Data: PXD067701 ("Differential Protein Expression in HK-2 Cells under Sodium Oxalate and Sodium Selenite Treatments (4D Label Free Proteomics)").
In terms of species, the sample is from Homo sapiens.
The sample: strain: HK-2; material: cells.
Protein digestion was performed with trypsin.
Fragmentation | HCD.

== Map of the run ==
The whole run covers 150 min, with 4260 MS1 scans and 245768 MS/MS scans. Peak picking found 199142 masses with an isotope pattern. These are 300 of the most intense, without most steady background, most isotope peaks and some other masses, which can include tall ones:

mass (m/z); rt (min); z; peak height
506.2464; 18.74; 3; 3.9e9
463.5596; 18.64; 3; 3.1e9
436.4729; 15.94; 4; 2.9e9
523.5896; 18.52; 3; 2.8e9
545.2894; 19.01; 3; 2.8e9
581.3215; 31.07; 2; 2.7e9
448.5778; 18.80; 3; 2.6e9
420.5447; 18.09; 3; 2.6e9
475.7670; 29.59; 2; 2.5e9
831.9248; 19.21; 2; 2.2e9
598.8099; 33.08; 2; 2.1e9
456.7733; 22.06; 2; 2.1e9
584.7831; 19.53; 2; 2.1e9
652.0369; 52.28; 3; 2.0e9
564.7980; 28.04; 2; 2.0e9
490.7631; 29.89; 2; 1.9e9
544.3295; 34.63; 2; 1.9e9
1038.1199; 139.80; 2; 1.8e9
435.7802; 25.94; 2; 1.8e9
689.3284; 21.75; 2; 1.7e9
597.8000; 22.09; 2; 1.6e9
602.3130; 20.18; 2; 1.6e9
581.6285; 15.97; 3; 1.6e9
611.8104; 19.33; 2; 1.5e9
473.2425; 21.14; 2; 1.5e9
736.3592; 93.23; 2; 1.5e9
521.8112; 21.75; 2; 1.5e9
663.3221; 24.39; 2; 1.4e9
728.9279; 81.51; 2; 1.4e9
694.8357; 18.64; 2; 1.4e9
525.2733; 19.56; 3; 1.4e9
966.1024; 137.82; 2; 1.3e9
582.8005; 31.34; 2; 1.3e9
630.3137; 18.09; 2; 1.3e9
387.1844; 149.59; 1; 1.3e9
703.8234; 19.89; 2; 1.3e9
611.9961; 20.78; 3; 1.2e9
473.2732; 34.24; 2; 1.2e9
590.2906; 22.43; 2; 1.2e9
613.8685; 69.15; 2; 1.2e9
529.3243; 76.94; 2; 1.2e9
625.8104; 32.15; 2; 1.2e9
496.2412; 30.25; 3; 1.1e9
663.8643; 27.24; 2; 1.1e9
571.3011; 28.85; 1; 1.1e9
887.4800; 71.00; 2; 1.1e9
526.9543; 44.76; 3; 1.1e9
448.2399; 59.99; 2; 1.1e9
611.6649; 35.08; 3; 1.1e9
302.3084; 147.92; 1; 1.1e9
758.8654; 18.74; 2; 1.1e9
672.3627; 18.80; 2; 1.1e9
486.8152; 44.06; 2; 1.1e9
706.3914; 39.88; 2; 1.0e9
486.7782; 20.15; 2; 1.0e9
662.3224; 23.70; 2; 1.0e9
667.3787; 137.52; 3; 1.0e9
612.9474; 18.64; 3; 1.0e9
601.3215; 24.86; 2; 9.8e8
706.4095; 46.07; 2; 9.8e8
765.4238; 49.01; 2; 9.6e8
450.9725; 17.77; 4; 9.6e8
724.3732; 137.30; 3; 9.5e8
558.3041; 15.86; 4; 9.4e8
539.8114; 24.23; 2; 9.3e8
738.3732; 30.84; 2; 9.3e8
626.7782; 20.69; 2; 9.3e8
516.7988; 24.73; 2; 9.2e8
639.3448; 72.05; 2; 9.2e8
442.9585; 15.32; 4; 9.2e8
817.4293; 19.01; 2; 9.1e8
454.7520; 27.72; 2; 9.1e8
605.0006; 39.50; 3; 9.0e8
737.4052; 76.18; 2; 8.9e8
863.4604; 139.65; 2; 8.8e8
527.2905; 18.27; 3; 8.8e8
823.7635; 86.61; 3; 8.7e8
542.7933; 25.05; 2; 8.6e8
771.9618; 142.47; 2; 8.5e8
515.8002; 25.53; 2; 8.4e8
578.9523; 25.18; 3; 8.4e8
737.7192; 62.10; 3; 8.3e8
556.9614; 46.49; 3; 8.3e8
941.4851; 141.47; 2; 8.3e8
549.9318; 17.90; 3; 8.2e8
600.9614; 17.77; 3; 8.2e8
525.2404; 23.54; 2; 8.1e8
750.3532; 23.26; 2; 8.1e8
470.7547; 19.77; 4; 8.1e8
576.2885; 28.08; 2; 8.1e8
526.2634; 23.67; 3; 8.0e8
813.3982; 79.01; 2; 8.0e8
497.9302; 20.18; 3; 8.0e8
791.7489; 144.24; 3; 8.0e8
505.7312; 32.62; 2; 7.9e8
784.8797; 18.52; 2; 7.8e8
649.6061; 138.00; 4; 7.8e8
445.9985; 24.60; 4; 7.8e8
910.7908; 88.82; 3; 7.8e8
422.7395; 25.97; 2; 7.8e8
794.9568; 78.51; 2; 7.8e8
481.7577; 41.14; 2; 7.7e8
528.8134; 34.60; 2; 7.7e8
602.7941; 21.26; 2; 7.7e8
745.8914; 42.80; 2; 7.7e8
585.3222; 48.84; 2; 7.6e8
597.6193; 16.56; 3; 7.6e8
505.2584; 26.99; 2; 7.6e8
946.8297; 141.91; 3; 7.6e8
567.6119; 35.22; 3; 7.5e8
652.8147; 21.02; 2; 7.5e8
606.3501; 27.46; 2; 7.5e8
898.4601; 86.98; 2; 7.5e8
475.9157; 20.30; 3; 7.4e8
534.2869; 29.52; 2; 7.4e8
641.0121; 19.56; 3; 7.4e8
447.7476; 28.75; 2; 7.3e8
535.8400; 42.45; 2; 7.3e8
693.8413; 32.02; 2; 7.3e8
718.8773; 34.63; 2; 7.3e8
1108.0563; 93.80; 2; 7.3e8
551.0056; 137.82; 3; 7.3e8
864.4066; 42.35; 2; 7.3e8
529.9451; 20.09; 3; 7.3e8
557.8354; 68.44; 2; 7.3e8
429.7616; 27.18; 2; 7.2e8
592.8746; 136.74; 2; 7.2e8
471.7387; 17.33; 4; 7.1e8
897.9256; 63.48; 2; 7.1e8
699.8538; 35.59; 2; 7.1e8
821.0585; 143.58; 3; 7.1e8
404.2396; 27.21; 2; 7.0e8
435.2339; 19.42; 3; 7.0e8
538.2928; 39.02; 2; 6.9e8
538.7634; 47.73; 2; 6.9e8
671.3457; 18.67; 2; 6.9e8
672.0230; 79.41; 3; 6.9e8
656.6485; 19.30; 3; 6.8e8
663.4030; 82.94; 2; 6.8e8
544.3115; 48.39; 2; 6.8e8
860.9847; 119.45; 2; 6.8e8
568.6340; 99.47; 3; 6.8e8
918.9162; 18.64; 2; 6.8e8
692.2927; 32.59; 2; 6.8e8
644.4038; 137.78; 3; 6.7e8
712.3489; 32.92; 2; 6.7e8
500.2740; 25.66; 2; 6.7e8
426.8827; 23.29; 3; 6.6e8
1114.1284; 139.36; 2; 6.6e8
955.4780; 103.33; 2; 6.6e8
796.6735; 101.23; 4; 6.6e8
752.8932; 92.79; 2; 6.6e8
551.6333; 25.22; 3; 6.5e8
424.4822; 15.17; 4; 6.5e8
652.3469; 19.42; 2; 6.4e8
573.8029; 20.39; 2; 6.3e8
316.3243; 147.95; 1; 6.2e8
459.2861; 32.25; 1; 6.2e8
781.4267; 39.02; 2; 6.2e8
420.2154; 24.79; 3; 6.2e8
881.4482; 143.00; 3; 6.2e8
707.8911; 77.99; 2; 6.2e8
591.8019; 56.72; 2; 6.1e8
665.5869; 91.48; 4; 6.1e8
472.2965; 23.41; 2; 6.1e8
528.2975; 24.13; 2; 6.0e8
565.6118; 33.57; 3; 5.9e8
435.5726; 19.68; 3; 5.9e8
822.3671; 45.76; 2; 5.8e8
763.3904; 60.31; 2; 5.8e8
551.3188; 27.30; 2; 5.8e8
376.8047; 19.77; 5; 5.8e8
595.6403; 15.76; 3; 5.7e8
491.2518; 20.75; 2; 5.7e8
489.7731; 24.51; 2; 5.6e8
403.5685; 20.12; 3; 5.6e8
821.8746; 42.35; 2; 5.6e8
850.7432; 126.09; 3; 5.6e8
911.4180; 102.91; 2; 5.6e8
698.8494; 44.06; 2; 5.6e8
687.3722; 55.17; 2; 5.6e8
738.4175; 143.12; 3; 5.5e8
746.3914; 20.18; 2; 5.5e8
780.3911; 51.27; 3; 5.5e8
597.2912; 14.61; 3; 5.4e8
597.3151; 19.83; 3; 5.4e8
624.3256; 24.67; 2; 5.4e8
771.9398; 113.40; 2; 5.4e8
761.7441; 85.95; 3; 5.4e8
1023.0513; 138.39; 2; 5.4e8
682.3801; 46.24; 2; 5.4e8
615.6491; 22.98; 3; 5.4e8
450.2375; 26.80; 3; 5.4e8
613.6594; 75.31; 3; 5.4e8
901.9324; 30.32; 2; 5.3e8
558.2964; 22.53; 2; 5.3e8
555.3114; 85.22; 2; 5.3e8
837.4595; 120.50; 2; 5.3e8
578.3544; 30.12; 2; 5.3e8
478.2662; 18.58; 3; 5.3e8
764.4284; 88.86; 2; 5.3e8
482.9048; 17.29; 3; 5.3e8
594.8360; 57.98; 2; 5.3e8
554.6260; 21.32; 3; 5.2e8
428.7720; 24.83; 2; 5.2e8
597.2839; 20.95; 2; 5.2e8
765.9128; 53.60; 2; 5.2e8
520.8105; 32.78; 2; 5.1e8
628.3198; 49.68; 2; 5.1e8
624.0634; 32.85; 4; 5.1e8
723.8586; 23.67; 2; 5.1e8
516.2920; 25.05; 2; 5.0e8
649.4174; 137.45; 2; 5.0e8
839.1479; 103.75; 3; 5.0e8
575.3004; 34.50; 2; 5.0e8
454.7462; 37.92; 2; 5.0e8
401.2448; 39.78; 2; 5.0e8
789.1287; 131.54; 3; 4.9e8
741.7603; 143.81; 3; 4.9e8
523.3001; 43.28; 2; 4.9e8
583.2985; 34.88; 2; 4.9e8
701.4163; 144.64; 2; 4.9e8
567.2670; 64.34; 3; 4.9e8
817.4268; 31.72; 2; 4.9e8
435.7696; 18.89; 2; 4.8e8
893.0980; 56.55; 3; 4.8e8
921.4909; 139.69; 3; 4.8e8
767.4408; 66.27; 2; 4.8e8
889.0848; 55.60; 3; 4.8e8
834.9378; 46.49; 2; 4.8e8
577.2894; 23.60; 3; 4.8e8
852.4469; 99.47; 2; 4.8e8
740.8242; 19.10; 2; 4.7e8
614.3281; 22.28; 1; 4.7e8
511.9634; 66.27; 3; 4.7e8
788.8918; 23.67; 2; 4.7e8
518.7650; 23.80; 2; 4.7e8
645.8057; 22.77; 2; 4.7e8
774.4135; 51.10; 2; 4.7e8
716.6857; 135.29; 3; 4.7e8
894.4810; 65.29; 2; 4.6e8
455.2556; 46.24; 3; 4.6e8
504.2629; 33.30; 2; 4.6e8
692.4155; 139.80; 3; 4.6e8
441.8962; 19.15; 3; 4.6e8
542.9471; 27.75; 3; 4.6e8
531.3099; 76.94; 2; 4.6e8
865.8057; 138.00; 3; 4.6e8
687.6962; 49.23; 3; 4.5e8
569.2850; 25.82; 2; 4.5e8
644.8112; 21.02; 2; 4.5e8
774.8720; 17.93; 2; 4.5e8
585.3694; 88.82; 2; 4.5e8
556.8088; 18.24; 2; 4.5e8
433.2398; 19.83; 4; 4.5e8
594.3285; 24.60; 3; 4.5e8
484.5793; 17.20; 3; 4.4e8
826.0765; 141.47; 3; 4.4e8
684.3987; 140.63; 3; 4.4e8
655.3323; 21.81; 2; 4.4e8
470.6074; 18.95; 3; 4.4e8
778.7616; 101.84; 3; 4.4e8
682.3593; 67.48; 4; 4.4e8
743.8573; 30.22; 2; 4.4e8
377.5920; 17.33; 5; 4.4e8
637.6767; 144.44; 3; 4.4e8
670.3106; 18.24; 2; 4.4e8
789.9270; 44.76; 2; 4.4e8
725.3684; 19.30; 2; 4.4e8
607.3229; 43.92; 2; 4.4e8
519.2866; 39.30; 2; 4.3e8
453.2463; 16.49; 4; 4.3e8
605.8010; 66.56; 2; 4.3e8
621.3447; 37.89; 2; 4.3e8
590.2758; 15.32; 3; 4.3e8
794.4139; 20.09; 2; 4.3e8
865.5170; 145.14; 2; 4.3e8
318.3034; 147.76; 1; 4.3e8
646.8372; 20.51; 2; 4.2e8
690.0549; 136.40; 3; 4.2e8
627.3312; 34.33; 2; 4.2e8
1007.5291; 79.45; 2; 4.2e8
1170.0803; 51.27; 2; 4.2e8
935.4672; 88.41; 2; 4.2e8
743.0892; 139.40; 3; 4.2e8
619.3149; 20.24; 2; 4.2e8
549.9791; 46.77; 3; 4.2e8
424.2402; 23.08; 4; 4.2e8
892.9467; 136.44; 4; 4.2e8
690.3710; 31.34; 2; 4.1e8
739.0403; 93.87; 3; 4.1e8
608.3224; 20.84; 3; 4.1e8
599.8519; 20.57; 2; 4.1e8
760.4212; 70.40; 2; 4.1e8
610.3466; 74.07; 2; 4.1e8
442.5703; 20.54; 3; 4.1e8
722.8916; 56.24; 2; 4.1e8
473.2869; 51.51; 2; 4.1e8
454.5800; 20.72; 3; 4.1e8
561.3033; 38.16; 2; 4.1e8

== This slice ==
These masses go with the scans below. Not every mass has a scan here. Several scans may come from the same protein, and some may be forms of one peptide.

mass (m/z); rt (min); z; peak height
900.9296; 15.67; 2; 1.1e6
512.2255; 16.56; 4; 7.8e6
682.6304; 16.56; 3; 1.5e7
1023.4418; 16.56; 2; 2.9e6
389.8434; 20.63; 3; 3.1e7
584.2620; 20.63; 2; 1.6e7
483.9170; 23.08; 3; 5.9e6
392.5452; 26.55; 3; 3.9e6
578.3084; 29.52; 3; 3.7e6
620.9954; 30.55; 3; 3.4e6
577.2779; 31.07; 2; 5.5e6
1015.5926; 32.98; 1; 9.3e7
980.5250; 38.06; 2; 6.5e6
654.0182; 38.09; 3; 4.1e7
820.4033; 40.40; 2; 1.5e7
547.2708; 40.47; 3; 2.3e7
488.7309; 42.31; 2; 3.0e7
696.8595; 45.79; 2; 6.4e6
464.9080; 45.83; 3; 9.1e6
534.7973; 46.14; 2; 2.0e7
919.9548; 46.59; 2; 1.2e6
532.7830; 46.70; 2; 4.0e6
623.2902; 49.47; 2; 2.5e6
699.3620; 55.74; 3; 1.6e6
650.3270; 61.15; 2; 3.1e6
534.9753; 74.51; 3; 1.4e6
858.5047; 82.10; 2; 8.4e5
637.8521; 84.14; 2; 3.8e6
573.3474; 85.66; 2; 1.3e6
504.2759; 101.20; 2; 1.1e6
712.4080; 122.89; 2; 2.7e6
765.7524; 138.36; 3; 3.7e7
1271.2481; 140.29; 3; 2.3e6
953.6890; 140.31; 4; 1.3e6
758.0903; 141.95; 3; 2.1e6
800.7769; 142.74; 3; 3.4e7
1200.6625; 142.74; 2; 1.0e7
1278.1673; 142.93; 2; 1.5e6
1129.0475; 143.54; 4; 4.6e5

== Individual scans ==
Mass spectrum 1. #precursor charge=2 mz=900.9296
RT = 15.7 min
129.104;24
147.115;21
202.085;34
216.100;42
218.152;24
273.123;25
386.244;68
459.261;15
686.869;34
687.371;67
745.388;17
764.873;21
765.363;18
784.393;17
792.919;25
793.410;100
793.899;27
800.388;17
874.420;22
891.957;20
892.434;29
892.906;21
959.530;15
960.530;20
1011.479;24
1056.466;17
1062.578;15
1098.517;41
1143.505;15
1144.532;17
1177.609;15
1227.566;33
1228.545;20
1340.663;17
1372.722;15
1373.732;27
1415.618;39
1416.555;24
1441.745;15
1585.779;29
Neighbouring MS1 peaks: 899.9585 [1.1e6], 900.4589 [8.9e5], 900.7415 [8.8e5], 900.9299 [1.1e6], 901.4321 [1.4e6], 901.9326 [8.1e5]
Assignments: 129.10 is y1-H2O | 147.12 is y1 | 202.09 is b2 | 218.15 is y2 | 273.12 is b3 | 386.24 is y4 | 745.39 is y7 | 764.87 is y14^2 | 800.39 is y15^2 | 874.42 is y8 | 1011.48 is y9 | 1056.47 is b10 | 1098.52 is y10 | 1227.57 is y11 | 1340.66 is y12 | 1415.62 is b13
Best match: SNASTLESHETEEPAAK [99%]
Source protein: tRNA (adenine(58)-N(1))-methyltransferase non-catalytic subunit TRM6 (TRMT6, Q9UJA5)

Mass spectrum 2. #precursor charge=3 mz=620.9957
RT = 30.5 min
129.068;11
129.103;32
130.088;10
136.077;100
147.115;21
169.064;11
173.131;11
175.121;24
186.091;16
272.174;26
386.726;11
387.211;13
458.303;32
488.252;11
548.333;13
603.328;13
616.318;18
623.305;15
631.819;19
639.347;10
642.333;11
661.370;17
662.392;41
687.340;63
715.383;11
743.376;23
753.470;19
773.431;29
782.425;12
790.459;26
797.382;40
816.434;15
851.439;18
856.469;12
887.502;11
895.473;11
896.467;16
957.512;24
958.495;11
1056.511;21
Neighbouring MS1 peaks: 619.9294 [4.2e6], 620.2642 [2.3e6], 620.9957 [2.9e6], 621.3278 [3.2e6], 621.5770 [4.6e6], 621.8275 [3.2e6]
Assignments: 129.10 is y1-H2O | 130.09 is y1-NH3 | 147.12 is y1 | 603.33 is y11^2 | 642.33 is y6 | 687.34 is y13-NH3^2 | 743.38 is y7 | 856.47 is y8 | 957.51 is y9
Best match: QASLAANTFTITGHAETK [90%]
Source protein: Transcription factor BTF3 (BTF3, P20290)

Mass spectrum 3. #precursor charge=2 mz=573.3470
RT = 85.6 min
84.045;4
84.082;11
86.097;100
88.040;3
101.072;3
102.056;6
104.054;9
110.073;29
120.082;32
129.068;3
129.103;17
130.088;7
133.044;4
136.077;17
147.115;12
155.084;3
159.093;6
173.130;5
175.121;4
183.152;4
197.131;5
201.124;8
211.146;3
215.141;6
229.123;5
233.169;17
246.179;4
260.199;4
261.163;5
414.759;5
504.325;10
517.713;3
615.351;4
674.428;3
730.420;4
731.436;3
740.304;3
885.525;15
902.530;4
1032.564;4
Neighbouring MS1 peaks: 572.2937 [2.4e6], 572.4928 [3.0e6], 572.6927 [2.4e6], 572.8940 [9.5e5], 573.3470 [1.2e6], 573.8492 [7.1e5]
Assignments: 84.05 is imm. Q-NH3 | 84.08 is imm. K-NH3 | 86.10 is imm. L/I | 101.07 is imm. Q | 120.08 is imm. F | 129.10 is y1-H2O | 130.09 is y1-NH3 | 147.12 is y1 | 155.08 is int(GP) | 183.15 is int(PL-CO) | 197.13 is int(PV) | 211.15 is int(PL) | 233.17 is a2 | 261.16 is b2 | 414.76 is y7^2 | 504.33 is y4 | 615.35 is y5-NH3 | 885.53 is y8
Best match: IFGPVQPLFK [99%]
Source protein: Aldehyde dehydrogenase X, mitochondrial (ALDH1B1, P30837)

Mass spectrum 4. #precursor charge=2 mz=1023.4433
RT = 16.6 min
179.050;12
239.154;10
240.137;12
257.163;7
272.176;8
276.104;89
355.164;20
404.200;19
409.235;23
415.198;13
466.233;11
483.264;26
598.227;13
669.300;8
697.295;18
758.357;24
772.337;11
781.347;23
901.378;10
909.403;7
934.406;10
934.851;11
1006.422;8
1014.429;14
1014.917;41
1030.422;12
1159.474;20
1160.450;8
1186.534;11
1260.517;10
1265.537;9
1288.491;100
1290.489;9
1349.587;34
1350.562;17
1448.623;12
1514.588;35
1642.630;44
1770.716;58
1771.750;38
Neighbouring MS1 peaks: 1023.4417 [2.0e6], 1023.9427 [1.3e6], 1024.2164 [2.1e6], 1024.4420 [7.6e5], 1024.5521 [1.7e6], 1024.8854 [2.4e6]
Assignments: 272.18 is y2 | 409.24 is y3 | 598.23 is b6 | 669.30 is a7 | 697.30 is b7 | 781.35 is y6 | 909.40 is y7 | 1014.43 is p-H2O^2 | 1014.92 is p-NH3^2 | 1186.53 is y9 | 1265.54 is b11 | 1349.59 is y10 | 1448.62 is y11
Best match: DGSSNHVYNYQPC(cam)DHPR [90%]
Source protein: Histone-lysine N-methyltransferase EZH2 (EZH2, Q15910)

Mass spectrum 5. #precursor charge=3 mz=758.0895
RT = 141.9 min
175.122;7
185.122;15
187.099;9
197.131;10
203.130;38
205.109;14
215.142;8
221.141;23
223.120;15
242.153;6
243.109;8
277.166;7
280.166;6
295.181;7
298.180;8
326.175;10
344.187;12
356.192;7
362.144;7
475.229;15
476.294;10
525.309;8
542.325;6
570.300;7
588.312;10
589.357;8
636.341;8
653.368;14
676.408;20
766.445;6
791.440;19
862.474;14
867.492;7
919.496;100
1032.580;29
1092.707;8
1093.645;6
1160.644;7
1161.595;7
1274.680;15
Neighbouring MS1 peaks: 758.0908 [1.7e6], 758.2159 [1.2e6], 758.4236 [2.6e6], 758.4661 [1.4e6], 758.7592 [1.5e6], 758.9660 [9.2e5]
Assignments: 175.12 is y1 | 197.13 is b2-H2O | 215.14 is b2 | 242.15 is int(QL) | 298.18 is int(LPS) | 326.18 is b3-H2O | 344.19 is b3 | 362.14 is int(TEM) | 475.23 is b4 | 476.29 is y4 | 525.31 is int(PSILN) | 570.30 is b5-H2O | 588.31 is b5 | 653.37 is int(PSILNQ) | 676.41 is y6 | 791.44 is y7 | 862.47 is y8 | 919.50 is y9 | 1032.58 is y10 | 1160.64 is y11 | 1274.68 is y12
Best match: LTEMLPSILNQLGADSLTSLR [99%]
Source protein: Transcription factor BTF3 (BTF3, P20290)

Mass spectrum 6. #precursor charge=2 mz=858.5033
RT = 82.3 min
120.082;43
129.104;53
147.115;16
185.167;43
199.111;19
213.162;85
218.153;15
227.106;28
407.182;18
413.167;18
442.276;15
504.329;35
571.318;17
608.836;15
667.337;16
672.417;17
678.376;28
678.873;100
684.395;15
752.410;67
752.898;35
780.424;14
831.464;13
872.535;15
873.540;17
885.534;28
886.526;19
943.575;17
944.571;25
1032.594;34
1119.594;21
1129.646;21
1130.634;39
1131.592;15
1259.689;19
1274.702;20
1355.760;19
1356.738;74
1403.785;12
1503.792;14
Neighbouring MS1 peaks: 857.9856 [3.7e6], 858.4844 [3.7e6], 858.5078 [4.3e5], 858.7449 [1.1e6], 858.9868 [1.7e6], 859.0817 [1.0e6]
Relative to scan 3, the neutral mass is about 570.31 Da heavier. The peaks in common include scan 3's y1, y4 and y8. Moved by the same mass: scan 3's b2 to 831.46 (b7 here).
Assignments: 120.08 is imm. F | 129.10 is y1-H2O | 147.12 is y1 | 442.28 is b4 | 504.33 is y4 | 571.32 is b5 | 684.40 is b6 | 831.46 is b7 | 885.53 is y8 | 1032.59 is y9 | 1274.70 is y11 | 1403.79 is y12
Best match: IAKEEIFGPVQPLFK [90%]
Source protein: Aldehyde dehydrogenase X, mitochondrial (ALDH1B1, P30837)

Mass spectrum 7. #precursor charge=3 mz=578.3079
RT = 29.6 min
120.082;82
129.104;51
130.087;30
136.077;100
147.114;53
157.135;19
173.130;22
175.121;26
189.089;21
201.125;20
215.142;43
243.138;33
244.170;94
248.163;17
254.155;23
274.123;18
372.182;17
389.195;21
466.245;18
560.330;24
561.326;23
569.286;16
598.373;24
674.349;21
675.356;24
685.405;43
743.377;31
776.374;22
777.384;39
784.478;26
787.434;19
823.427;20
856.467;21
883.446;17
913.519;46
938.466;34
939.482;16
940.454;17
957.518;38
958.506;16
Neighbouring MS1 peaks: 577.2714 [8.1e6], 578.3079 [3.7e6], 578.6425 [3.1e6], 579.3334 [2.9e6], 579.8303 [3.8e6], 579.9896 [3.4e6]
Compared with scan 2, this peptide measures about 128.06 Da lighter. The peaks in common include that scan's y1, y7, y8 and y9.
Assignments: 120.08 is imm. F | 129.10 is y1-H2O | 130.09 is y1-NH3 | 147.11 is y1 | 244.17 is a3 | 248.16 is y2 | 254.16 is b3-H2O | 743.38 is y7 | 856.47 is y8 | 957.52 is y9
Best match: ASLAANTFTITGHAETK [90%]
Source protein: Transcription factor BTF3 (BTF3, P20290)

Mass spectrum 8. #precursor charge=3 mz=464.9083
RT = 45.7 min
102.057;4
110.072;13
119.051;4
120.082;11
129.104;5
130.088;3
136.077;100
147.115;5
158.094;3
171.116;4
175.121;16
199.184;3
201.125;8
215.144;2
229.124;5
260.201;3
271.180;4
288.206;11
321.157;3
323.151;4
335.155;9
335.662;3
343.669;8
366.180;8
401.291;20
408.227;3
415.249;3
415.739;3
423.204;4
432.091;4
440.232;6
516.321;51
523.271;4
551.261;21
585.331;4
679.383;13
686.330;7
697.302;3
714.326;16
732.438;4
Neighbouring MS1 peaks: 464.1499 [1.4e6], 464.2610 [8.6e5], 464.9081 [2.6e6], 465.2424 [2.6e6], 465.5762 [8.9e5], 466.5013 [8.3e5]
Assignments: 110.07 is imm. H | 136.08 is imm. Y | 158.09 is y1-NH3 | 175.12 is y1 | 201.13 is a2 | 229.12 is b2 | 271.18 is y2-NH3 | 288.21 is y2 | 323.15 is int(HGQ) | 366.18 is b3 | 401.29 is y3 | 423.20 is b4 | 516.32 is y4 | 551.26 is b5 | 679.38 is y5 | 686.33 is a6 | 697.30 is b6-NH3 | 714.33 is b6
Best match: DIHGQYYDLLR [99%]
Source protein: Serine/threonine-protein phosphatase PP1-gamma catalytic subunit (PPP1CC, P36873) (or a close relative)

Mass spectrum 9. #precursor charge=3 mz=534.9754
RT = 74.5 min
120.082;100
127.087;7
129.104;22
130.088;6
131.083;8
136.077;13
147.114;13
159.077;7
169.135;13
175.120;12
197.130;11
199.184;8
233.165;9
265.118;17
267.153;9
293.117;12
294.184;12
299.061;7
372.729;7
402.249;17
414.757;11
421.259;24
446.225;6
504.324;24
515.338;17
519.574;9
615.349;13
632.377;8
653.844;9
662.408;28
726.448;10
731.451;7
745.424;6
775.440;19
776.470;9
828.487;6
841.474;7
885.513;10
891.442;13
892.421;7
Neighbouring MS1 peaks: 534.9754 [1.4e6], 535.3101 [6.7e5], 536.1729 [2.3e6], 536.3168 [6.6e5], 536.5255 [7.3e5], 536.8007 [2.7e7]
Relative to scan 3, this peptide measures about 457.22 Da heavier. The peaks in common include scan 3's y1, y4, y7^2 and y8.
Assignments: 120.08 is imm. F | 129.10 is y1-H2O | 130.09 is y1-NH3 | 147.11 is y1 | 294.18 is y2 | 414.76 is y7^2 | 504.32 is y4 | 615.35 is y5-NH3 | 632.38 is y5 | 731.45 is y6 | 885.51 is y8
Best match: AKEEIFGPVQPLFK [99%]
Source protein: Aldehyde dehydrogenase X, mitochondrial (ALDH1B1, P30837)

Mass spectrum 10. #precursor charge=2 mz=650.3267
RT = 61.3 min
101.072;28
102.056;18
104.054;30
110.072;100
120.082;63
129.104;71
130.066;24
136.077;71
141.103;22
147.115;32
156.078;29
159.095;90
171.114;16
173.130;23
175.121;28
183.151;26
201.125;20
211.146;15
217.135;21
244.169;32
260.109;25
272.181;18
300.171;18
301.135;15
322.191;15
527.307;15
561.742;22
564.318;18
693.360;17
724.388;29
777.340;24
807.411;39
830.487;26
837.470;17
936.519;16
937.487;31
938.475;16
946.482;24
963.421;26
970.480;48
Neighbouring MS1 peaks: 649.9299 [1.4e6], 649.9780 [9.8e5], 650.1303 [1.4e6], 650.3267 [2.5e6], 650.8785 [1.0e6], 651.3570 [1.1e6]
Assignments: 102.06 is a1 | 120.08 is imm. F | 136.08 is imm. Y | 175.12 is y1 | 564.32 is y4 | 693.36 is y5 | 807.41 is y6 | 970.48 is y7
Best match: ESIYNEFLER [99%]
Source protein: Aldehyde dehydrogenase X, mitochondrial (ALDH1B1, P30837)

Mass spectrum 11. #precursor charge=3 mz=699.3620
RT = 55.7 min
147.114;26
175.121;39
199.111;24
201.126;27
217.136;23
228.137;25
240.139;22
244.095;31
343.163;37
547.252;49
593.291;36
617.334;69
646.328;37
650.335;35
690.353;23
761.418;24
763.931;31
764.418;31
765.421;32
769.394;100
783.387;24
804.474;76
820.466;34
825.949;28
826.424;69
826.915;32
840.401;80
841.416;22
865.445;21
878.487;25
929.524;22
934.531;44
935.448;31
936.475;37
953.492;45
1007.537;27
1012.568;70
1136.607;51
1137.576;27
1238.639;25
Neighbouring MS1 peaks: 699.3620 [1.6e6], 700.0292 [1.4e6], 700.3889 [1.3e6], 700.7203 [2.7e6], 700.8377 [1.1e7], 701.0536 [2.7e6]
Assignments: 175.12 is y1 | 217.14 is a2 | 547.25 is y5 | 646.33 is y6 | 650.34 is y19^3 | 769.39 is y15^2 | 783.39 is y7 | 826.42 is y16^2 | 840.40 is y8 | 841.42 is b8-NH3 | 936.48 is y9-NH3 | 953.49 is y9 | 1238.64 is b12-H2O
Best match: FPTVNPTTGEVIGHVAEGDR [90%]
Source protein: Aldehyde dehydrogenase X, mitochondrial (ALDH1B1, P30837)

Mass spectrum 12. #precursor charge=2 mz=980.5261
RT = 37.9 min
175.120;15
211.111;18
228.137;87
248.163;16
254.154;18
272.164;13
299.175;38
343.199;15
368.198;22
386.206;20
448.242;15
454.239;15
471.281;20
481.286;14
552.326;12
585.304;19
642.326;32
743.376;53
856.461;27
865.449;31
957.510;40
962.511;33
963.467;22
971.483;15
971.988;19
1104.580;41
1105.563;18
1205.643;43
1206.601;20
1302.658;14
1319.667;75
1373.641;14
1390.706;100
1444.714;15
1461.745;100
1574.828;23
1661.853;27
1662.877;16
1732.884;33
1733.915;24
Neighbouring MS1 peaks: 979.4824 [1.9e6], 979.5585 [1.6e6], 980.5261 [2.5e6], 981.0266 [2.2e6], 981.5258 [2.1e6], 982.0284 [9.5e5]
Relative to scan 2, the neutral mass is about 99.07 Da heavier. Recurring here: scan 2's y6, y7 and y9.
Assignments: 211.11 is b2-NH3 | 228.14 is b2 | 248.16 is y2 | 254.15 is int(ASL-H2O) | 272.16 is int(ASL) | 299.18 is b3 | 343.20 is int(ASLA) | 368.20 is b4-H2O | 386.21 is b4 | 448.24 is y4 | 481.29 is b5-H2O | 552.33 is b6-H2O | 585.30 is y5 | 642.33 is y6 | 743.38 is y7 | 856.46 is b9 | 957.51 is y9 | 1104.58 is b11 | 1205.64 is y11 | 1302.66 is y12-NH3 | 1319.67 is y12 | 1390.71 is y13 | 1444.71 is y14-NH3 | 1461.75 is y14 | 1574.83 is y15 | 1661.85 is y16 | 1732.88 is y17
Best match: VQASLAANTFTITGHAETK [99%]
Source protein: Transcription factor BTF3 (BTF3, P20290)

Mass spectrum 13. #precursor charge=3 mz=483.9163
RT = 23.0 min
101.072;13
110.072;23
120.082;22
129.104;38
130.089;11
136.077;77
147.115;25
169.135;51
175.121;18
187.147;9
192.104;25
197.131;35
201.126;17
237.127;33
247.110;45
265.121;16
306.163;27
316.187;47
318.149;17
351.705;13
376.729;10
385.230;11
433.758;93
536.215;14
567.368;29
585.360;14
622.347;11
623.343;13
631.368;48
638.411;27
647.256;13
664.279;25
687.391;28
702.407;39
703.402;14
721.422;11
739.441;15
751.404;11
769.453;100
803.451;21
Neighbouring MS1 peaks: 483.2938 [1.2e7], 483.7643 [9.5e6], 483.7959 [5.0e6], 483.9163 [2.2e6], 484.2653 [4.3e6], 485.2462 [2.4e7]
Assignments: 101.07 is imm. Q | 120.08 is imm. F | 175.12 is y1 | 306.16 is y2 | 536.22 is y4 | 647.26 is y5-NH3 | 664.28 is y5 | 687.39 is b7
Best match: KPTVFGGVQDDMR [90%]
Source protein: Aldehyde dehydrogenase X, mitochondrial (ALDH1B1, P30837)

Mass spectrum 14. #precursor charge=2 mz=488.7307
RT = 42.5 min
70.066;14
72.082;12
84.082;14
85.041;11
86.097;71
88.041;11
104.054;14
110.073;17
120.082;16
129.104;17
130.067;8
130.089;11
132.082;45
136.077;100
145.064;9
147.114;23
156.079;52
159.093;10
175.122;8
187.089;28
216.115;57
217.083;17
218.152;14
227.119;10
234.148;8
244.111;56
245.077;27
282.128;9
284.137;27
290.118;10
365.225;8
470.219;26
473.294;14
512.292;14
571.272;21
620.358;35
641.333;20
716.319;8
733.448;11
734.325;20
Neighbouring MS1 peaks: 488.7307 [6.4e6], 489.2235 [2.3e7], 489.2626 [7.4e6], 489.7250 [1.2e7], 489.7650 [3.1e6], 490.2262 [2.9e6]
Assignments: 84.08 is imm. K-NH3 | 88.04 is a1 | 120.08 is imm. F | 129.10 is y1-H2O | 130.09 is y1-NH3 | 136.08 is imm. Y | 145.06 is a2 | 147.11 is y1 | 218.15 is y2 | 365.23 is y3 | 512.29 is y4 | 641.33 is y5
Best match: DGYEFFAK [90%]
Source protein: Serine/threonine-protein phosphatase PP1-gamma catalytic subunit (PPP1CC, P36873) (or a close relative)

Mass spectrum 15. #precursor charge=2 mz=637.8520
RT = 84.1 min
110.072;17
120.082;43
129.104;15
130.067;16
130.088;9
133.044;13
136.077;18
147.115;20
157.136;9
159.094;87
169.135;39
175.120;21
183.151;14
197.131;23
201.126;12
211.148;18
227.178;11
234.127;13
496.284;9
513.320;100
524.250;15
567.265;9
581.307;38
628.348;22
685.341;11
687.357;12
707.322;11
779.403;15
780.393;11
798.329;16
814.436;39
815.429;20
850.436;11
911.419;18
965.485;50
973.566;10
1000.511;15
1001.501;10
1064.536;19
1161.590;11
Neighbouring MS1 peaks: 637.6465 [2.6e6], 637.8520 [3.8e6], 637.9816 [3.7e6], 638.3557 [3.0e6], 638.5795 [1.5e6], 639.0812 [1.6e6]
Assignments: 120.08 is imm. F | 129.10 is y1-H2O | 130.09 is y1-NH3 | 147.12 is y1 | 159.09 is imm. W | 183.15 is a2 | 211.15 is b2 | 581.31 is y9^2 | 779.40 is y6 | 850.44 is b7-H2O | 965.49 is y7 | 1064.54 is y8 | 1161.59 is y9
Best match: IPVWDQEFLK [99%]
Source protein: S-phase kinase-associated protein 1 (SKP1, P63208)

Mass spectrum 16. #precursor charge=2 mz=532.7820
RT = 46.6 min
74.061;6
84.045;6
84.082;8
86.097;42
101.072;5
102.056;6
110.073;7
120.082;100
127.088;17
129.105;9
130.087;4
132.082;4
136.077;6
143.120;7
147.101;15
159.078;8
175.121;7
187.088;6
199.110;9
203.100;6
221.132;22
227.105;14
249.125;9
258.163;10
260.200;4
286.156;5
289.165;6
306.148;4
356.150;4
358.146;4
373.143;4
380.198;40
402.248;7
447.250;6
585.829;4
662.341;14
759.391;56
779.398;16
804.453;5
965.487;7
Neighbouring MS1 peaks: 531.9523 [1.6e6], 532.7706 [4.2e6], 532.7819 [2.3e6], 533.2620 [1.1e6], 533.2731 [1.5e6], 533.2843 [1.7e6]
Assignments: none made
Best match: no confident match

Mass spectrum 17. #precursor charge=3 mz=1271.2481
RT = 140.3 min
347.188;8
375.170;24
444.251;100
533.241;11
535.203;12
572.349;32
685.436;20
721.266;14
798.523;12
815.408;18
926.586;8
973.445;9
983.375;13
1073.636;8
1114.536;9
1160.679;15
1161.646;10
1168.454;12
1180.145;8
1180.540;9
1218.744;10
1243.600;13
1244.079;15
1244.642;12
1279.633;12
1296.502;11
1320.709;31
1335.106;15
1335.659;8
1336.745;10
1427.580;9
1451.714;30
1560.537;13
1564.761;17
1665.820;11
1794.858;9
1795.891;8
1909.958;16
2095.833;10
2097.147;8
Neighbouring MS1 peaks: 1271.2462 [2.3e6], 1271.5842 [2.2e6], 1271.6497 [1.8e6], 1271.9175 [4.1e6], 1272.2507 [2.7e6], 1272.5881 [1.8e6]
Assignments: 347.19 is y3 | 375.17 is int(PNY) | 444.25 is y4 | 533.24 is b5 | 535.20 is int(PNYC(cam)) | 572.35 is y5 | 685.44 is y6 | 721.27 is int(PNYC(cam)GE) | 798.52 is y7 | 926.59 is y8 | 1073.64 is y9 | 1160.68 is y10 | 1243.60 is y22^2 | 1320.71 is y11 | 1451.71 is y12 | 1909.96 is y16
Best match: SAPNYC(cam)GEFDNAGAMMSVDETLMC(cam)SFQILKPAEK [90%]
Source protein: Serine/threonine-protein phosphatase PP1-gamma catalytic subunit (PPP1CC, P36873)

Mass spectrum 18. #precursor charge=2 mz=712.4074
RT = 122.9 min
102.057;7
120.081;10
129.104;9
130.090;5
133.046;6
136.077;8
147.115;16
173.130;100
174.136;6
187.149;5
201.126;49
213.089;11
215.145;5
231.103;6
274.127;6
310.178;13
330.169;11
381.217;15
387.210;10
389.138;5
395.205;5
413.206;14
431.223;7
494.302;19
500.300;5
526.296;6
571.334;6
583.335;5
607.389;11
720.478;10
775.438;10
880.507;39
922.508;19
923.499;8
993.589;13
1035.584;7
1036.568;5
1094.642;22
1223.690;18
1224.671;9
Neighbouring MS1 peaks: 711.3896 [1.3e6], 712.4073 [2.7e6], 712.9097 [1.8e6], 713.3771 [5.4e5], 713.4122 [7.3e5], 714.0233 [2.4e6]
Assignments: 102.06 is imm. E | 129.10 is y1-H2O | 130.09 is y1-NH3 | 133.05 is imm. C(cam) | 136.08 is imm. Y | 147.12 is y1 | 173.13 is a2 | 174.14 is a2 13C | 201.13 is b2 | 274.13 is int(IC(cam)) | 310.18 is y2 | 330.17 is b3 | 381.22 is y3 | 387.21 is int(IC(cam)L) | 413.21 is b4-H2O | 431.22 is b4 | 494.30 is y4 | 526.30 is b5-H2O | 607.39 is y5 | 720.48 is y6 | 880.51 is y7 | 993.59 is y8 | 1094.64 is y9 | 1223.69 is y10
Best match: SLETIC(cam)LLLAYK [99%]
Source protein: Serine/threonine-protein phosphatase PP1-gamma catalytic subunit (PPP1CC, P36873) (or a close relative)

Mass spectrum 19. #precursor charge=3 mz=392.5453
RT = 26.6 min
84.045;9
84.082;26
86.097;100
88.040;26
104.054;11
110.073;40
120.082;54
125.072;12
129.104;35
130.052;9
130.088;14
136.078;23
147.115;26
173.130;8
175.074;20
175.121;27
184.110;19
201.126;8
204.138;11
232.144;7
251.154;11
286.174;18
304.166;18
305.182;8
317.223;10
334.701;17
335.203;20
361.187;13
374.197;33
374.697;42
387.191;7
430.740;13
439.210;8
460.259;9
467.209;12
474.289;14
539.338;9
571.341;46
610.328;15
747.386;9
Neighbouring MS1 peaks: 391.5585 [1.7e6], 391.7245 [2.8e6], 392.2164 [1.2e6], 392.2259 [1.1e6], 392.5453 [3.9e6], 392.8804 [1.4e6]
Assignments: 84.08 is imm. K-NH3 | 86.10 is imm. L/I | 88.04 is a1 | 110.07 is imm. H | 120.08 is imm. F | 129.10 is y1-H2O | 130.09 is y1-NH3 | 147.12 is y1 | 175.07 is a2 | 201.13 is y2-NH3 | 251.15 is int(LH) | 305.18 is y3 | 374.20 is y7^2 | 430.74 is y8^2 | 610.33 is y6 | 747.39 is y7
Best match: DSLLHGTFSAK [99%]
Source protein: tRNA (adenine(58)-N(1))-methyltransferase non-catalytic subunit TRM6 (TRMT6, Q9UJA5)

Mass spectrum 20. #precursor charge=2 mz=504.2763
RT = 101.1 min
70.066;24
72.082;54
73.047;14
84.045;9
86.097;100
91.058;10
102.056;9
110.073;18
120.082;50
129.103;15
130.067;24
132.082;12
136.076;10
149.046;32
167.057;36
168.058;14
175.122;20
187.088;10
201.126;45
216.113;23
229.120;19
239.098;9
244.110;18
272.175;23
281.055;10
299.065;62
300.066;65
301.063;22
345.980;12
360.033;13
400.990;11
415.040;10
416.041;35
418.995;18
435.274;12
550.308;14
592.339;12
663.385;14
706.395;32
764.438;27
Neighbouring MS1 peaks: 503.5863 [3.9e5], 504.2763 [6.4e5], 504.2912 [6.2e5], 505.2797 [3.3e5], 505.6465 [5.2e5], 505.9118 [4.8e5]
Assignments: 86.10 is imm. L/I | 120.08 is imm. F | 175.12 is y1 | 216.11 is a2 | 244.11 is b2 | 435.27 is y3 | 550.31 is y4 | 663.39 is y5 | 764.44 is y6
Best match: GWTLDFLR [85%] / anything else [15%]
Source protein: Apoptosis regulator BAX (BAX, Q07812)

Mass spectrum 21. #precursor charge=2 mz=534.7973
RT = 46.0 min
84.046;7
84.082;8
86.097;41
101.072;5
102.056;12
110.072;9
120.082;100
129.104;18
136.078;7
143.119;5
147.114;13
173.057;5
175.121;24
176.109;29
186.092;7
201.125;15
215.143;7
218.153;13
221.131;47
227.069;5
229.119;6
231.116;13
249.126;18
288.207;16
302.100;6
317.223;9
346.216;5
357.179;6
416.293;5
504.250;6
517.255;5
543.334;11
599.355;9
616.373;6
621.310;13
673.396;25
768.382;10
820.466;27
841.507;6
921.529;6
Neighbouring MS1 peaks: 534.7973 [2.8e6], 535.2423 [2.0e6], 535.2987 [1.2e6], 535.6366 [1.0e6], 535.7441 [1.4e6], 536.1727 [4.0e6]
Assignments: 84.05 is imm. E-H2O | 84.08 is imm. K-NH3 | 102.06 is imm. E | 120.08 is imm. F | 129.10 is y1-H2O | 147.11 is y1 | 201.13 is y2-NH3 | 218.15 is y2 | 221.13 is a2 | 229.12 is int(EV) | 231.12 is b2-H2O | 249.13 is b2 | 317.22 is y3 | 357.18 is int(GAEV) | 416.29 is y4 | 616.37 is y6 | 673.40 is y7 | 820.47 is y8
Best match: FTFGAEVVAK [99%]
Source protein: Serine/threonine-protein phosphatase PP1-gamma catalytic subunit (PPP1CC, P36873) (or a close relative)

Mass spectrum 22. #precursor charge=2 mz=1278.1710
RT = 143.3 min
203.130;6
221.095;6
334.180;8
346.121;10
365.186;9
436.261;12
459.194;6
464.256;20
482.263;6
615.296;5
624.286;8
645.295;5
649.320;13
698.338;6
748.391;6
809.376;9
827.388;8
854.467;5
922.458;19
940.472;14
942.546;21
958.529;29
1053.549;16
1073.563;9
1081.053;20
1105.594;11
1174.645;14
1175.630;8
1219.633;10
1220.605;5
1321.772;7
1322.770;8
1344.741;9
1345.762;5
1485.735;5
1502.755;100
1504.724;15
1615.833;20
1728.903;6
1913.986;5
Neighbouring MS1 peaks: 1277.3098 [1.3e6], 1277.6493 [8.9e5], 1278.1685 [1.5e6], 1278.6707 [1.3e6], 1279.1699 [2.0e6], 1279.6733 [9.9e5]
Assignments: 346.12 is int(C(cam)GQ) | 365.19 is b4-H2O | 464.26 is b5-H2O | 482.26 is b5 | 624.29 is b6-H2O | 649.32 is y5 | 748.39 is y6 | 809.38 is b8-H2O | 827.39 is b8 | 922.46 is b9-H2O | 940.47 is b9 | 958.53 is y8 | 1053.55 is b10 | 1105.59 is y9 | 1219.63 is y10 | 1485.74 is y12-NH3 | 1502.76 is y12 | 1615.83 is y13 | 1728.90 is y14 | 1913.99 is y16
Best match: EPVGVC(cam)GQIIPWNFPLVMQGWK [90%]
Source protein: Aldehyde dehydrogenase X, mitochondrial (ALDH1B1, P30837)

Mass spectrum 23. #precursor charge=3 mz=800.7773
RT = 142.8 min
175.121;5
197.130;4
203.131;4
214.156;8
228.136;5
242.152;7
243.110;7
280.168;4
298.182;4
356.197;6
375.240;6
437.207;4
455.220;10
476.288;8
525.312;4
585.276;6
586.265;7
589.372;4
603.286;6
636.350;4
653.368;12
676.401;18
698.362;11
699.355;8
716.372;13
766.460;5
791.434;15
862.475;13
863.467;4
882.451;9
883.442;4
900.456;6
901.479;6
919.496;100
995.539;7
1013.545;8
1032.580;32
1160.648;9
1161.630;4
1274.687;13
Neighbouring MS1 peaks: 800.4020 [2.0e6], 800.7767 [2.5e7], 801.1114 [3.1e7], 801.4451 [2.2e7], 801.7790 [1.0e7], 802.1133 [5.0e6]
Compared with scan 5, the neutral mass is about 128.06 Da heavier. Shared peaks include that scan's y4, y6, y7, y8, y9, y10, y11 and y12. Shifted by that mass: scan 5's b4 to 603.29 (b5 here), b5 to 716.37 (b6 here).
Assignments: 175.12 is y1 | 214.16 is a2 | 228.14 is int(LN) | 242.15 is b2 | 243.11 is int(NQ) | 280.17 is int(LPS-H2O) | 298.18 is int(LPS) | 356.20 is int(LNQ) | 375.24 is y3 | 455.22 is b4-NH3 | 476.29 is y4 | 525.31 is int(PSILN) | 585.28 is b5-H2O | 586.27 is b5-NH3 | 589.37 is y5 | 603.29 is b5 | 653.37 is int(PSILNQ) | 676.40 is y6 | 698.36 is b6-H2O | 716.37 is b6 | 791.43 is y7 | 862.48 is y8 | 882.45 is b8-H2O | 883.44 is b8-NH3 | 900.46 is b8 | 901.48 is y9-H2O | 919.50 is y9 | 995.54 is b9-H2O | 1013.55 is b9 | 1032.58 is y10 | 1160.65 is y11 | 1274.69 is y12
Best match: QLTEMLPSILNQLGADSLTSLR [99%]
Source protein: Transcription factor BTF3 (BTF3, P20290)

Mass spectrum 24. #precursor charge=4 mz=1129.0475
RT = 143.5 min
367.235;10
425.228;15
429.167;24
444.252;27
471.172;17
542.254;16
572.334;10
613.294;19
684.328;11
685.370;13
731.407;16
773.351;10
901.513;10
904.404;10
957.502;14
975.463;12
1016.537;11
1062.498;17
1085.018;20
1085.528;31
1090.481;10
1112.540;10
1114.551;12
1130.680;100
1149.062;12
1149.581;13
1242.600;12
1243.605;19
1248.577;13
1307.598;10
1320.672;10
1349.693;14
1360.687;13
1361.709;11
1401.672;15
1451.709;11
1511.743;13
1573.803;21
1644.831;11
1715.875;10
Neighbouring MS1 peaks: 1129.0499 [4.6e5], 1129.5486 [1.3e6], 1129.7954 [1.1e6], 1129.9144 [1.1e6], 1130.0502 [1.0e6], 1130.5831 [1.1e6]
Assignments: 444.25 is y4 | 572.33 is y5 | 1243.61 is y22^2 | 1320.67 is y11 | 1451.71 is b13
Best match: QLVTLFSAPNYC(cam)GEFDNAGAMMSVDETLMC(cam)SFQILKPAEK [60%] / anything else [40%]
Source protein: Serine/threonine-protein phosphatase PP1-gamma catalytic subunit (PPP1CC, P36873), if the peptide is right

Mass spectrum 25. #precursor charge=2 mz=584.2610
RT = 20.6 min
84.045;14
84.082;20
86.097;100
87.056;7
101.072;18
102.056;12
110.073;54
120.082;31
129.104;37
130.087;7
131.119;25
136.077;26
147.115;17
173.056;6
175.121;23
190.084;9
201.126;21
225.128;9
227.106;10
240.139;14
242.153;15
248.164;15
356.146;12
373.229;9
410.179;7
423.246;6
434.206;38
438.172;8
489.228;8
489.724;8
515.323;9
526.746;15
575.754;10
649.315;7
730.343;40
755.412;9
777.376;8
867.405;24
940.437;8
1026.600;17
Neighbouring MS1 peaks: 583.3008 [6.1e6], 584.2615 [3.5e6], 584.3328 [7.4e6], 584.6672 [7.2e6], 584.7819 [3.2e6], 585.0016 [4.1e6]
Assignments: 84.05 is imm. Q-NH3 | 101.07 is imm. Q | 110.07 is imm. H | 120.08 is imm. F | 173.06 is b2 | 175.12 is y1 | 434.21 is y6^2 | 489.23 is y7-H2O^2 | 489.72 is y7-NH3^2 | 526.75 is y8^2 | 730.34 is y5 | 867.41 is y6
Best match: DGQHFC(cam)FTR [99%]
Source protein: Aldehyde dehydrogenase X, mitochondrial (ALDH1B1, P30837)

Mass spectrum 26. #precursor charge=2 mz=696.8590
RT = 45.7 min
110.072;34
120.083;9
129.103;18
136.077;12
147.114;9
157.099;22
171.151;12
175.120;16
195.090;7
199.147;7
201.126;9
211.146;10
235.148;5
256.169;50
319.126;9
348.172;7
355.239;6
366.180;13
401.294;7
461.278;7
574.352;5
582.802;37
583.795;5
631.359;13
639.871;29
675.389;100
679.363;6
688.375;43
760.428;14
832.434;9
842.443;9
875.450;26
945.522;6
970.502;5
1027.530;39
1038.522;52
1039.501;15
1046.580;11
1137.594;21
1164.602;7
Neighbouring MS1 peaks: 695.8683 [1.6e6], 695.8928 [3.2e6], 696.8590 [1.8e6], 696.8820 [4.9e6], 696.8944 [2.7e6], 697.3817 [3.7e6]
Same neutral mass as scan 8, in a different charge state and at about the same time. Shared peaks include scan 8's b3, y1 and y3.
Assignments: 110.07 is imm. H | 136.08 is imm. Y | 175.12 is y1 | 201.13 is a2 | 348.17 is b3-H2O | 366.18 is b3 | 401.29 is y3 | 582.80 is y9^2 | 842.44 is y6 | 970.50 is y7 | 1027.53 is y8 | 1164.60 is y9
Best match: DIHGQYYDLLR [99%]
Source protein: Serine/threonine-protein phosphatase PP1-gamma catalytic subunit (PPP1CC, P36873) (or a close relative)

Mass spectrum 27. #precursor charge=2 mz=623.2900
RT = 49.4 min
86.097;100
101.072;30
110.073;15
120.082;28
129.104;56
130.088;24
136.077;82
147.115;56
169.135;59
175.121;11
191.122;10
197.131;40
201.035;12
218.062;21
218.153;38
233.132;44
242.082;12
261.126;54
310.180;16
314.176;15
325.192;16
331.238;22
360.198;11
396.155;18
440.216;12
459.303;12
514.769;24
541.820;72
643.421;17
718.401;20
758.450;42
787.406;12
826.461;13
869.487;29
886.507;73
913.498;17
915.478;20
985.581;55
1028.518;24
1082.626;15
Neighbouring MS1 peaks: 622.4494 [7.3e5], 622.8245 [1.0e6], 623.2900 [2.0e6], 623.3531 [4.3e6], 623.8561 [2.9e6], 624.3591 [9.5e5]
Assignments: 86.10 is imm. L/I | 120.08 is imm. F | 129.10 is y1-H2O | 130.09 is y1-NH3 | 147.12 is y1 | 218.06 is b2 | 218.15 is y2 | 331.24 is y3 | 826.46 is y8 | 913.50 is y9 | 1028.52 is y10
Best match: GC(cam)DSGFGFSLAK [90%]
Source protein: D-beta-hydroxybutyrate dehydrogenase, mitochondrial (BDH1, Q02338)

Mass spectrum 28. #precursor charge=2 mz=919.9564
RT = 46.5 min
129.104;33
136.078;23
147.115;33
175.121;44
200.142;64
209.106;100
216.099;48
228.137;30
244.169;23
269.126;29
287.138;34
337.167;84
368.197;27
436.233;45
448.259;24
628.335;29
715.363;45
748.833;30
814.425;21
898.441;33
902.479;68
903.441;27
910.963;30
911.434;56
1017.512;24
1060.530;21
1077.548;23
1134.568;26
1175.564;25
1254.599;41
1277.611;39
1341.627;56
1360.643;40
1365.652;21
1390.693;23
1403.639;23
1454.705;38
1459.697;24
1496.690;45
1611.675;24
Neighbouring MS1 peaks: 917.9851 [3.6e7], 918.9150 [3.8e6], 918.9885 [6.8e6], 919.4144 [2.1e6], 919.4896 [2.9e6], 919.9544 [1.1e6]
Assignments: 136.08 is imm. Y | 175.12 is y1 | 209.11 is b2 | 337.17 is b3 | 436.23 is b4 | 910.96 is p-H2O^2 | 911.43 is p-NH3^2 | 1060.53 is y8 | 1175.56 is y9
Best match: AHQVVEDGYEFFAK(carb)R [35%] / anything else [65%]
Source protein: Serine/threonine-protein phosphatase PP1-gamma catalytic subunit (PPP1CC, P36873) (or a close relative), if the peptide is right

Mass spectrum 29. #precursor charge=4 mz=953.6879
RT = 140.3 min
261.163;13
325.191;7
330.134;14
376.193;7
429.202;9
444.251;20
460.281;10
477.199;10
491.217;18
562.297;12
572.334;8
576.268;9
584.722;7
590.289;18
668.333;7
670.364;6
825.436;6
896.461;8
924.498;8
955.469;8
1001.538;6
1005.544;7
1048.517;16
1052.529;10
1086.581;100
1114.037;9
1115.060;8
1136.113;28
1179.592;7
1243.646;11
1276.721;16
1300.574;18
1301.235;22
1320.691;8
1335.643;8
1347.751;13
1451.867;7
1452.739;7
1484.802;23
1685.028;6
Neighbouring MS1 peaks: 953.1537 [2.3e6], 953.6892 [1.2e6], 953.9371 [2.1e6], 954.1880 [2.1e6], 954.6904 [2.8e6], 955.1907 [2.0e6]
Assignments: 572.33 is y5 | 955.47 is y16^2 | 1048.52 is y18^2 | 1114.04 is y19^2 | 1320.69 is y11
Best match: SAPNYC(cam)GEFDNAGAMMSVDETLMC(cam)SFQILKPAEK [60%] / anything else [40%]
Source protein: Serine/threonine-protein phosphatase PP1-gamma catalytic subunit (PPP1CC, P36873), if the peptide is right

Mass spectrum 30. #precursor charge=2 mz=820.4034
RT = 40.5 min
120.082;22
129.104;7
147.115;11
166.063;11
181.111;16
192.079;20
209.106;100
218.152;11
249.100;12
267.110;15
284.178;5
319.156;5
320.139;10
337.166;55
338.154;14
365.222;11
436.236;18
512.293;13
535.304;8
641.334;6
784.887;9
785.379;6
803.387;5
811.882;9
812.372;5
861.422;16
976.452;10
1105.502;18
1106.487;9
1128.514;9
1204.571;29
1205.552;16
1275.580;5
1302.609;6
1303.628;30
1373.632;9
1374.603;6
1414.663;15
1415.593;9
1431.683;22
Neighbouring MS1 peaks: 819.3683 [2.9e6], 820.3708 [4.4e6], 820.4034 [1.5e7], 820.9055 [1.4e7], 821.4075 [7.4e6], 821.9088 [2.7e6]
Against scan 14, the neutral mass is about 663.35 Da heavier. Shared peaks include that scan's y1, y2, y3, y4 and y5.
Assignments: 120.08 is imm. F | 129.10 is y1-H2O | 147.12 is y1 | 181.11 is a2 | 209.11 is b2 | 218.15 is y2 | 319.16 is b3-H2O | 320.14 is b3-NH3 | 337.17 is b3 | 365.22 is y3 | 436.24 is b4 | 512.29 is y4 | 535.30 is b5 | 641.33 is y5 | 784.89 is y13^2 | 811.88 is p-NH3^2 | 861.42 is y7 | 976.45 is y8 | 1105.50 is y9 | 1128.51 is b10 | 1204.57 is y10 | 1275.58 is b11 | 1303.63 is y11 | 1414.66 is y12-NH3 | 1431.68 is y12
Best match: AHQVVEDGYEFFAK [99%]
Source protein: Serine/threonine-protein phosphatase PP1-gamma catalytic subunit (PPP1CC, P36873) (or a close relative)

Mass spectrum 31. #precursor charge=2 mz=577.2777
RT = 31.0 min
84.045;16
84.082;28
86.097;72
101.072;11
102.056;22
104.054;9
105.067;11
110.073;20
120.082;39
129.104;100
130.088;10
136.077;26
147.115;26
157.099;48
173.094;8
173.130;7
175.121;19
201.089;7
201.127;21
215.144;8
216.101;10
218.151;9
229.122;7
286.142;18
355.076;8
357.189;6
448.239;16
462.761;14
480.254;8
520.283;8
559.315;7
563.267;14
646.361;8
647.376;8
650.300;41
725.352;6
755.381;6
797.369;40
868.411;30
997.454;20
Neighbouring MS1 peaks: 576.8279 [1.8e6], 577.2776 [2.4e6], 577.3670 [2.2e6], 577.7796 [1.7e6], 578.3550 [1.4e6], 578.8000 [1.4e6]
Assignments: 84.05 is imm. E-H2O | 86.10 is imm. L/I | 102.06 is imm. E | 120.08 is imm. F | 129.10 is a2 | 157.10 is b2 | 173.09 is int(EA-CO) | 175.12 is y1 | 201.09 is int(EA) | 201.13 is int(VE-CO) | 229.12 is int(VE) | 286.14 is b3 | 448.24 is y3 | 563.27 is y4 | 650.30 is y5 | 797.37 is y6 | 868.41 is y7 | 997.45 is y8
Best match: GVEAFSDC(cam)LR [99%]
Source protein: D-beta-hydroxybutyrate dehydrogenase, mitochondrial (BDH1, Q02338)

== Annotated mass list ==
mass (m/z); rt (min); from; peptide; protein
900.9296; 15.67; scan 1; SNASTLESHETEEPAAK; TRMT6
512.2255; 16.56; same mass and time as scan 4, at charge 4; DGSSNHVYNYQPC(cam)DHPR; EZH2
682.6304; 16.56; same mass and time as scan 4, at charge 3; DGSSNHVYNYQPC(cam)DHPR; EZH2
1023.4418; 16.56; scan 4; DGSSNHVYNYQPC(cam)DHPR; EZH2
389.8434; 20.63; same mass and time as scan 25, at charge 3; DGQHFC(cam)FTR; ALDH1B1
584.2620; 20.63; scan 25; DGQHFC(cam)FTR; ALDH1B1
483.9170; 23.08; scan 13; KPTVFGGVQDDMR; ALDH1B1
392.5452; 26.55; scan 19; DSLLHGTFSAK; TRMT6
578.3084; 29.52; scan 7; ASLAANTFTITGHAETK; BTF3
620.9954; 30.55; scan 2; QASLAANTFTITGHAETK; BTF3
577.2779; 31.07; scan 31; GVEAFSDC(cam)LR; BDH1
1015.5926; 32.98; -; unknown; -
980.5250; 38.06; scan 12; VQASLAANTFTITGHAETK; BTF3
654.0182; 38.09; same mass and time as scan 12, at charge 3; VQASLAANTFTITGHAETK; BTF3
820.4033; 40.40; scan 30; AHQVVEDGYEFFAK; PPP1CC (or a close relative)
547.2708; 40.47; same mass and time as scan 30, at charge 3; AHQVVEDGYEFFAK; PPP1CC (or a close relative)
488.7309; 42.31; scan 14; DGYEFFAK; PPP1CC (or a close relative)
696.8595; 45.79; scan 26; DIHGQYYDLLR; PPP1CC (or a close relative)
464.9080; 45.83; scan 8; DIHGQYYDLLR; PPP1CC (or a close relative)
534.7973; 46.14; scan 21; FTFGAEVVAK; PPP1CC (or a close relative)
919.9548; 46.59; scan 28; AHQVVEDGYEFFAK(carb)R (only a guess); PPP1CC (or a close relative), if the peptide is right
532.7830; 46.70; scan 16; unknown; -
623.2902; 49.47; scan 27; GC(cam)DSGFGFSLAK; BDH1
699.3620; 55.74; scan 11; FPTVNPTTGEVIGHVAEGDR; ALDH1B1
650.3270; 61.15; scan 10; ESIYNEFLER; ALDH1B1
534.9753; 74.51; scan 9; AKEEIFGPVQPLFK; ALDH1B1
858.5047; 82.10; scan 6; IAKEEIFGPVQPLFK; ALDH1B1
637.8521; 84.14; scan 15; IPVWDQEFLK; SKP1
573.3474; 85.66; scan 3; IFGPVQPLFK; ALDH1B1
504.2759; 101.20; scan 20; GWTLDFLR; BAX
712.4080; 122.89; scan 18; SLETIC(cam)LLLAYK; PPP1CC (or a close relative)
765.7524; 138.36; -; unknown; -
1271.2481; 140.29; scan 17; SAPNYC(cam)GEFDNAGAMMSVDETLMC(cam)SFQILKPAEK; PPP1CC
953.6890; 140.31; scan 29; SAPNYC(cam)GEFDNAGAMMSVDETLMC(cam)SFQILKPAEK (uncertain); PPP1CC, if the peptide is right
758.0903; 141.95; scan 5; LTEMLPSILNQLGADSLTSLR; BTF3
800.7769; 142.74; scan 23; QLTEMLPSILNQLGADSLTSLR; BTF3
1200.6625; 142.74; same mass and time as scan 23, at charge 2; QLTEMLPSILNQLGADSLTSLR; BTF3
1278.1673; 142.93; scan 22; EPVGVC(cam)GQIIPWNFPLVMQGWK; ALDH1B1
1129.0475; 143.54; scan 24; QLVTLFSAPNYC(cam)GEFDNAGAMMSVDETLMC(cam)SFQILKPAEK (uncertain); PPP1CC, if the peptide is right

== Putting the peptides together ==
- Scans 1 and 19: 2 peptides of tRNA (adenine(58)-N(1))-methyltransferase non-catalytic subunit TRM6 (TRMT6, Q9UJA5). These scans cover residues 263-273 and 472-488 of its 497 residues.
- Scans 2, 5, 7, 12 and 23: 5 peptides of Transcription factor BTF3 (BTF3, P20290). These scans cover residues 123-163 of its 206 residues.
- Scans 3, 6, 9, 10, 11, 13, 22 and 25: 8 peptides of Aldehyde dehydrogenase X, mitochondrial (ALDH1B1, P30837). These scans cover residues 54-73, 164-172, 174-195, 329-338 and 399-426 of its 517 residues.
- Scans 8, 14, 17, 18, 21, 26 and 30: 6 peptides of Serine/threonine-protein phosphatase PP1-gamma catalytic subunit (PPP1CC, P36873). These scans cover residues 64-74, 100-111, 225-234, 247-260 and 268-301 of its 323 residues. 5 of the peptides could also come from a close relative. Scans 24, 28 and 29 may belong here too.
- Scans 27 and 31: 2 peptides of D-beta-hydroxybutyrate dehydrogenase, mitochondrial (BDH1, Q02338). These scans cover residues 62-73 and 214-223 of its 343 residues.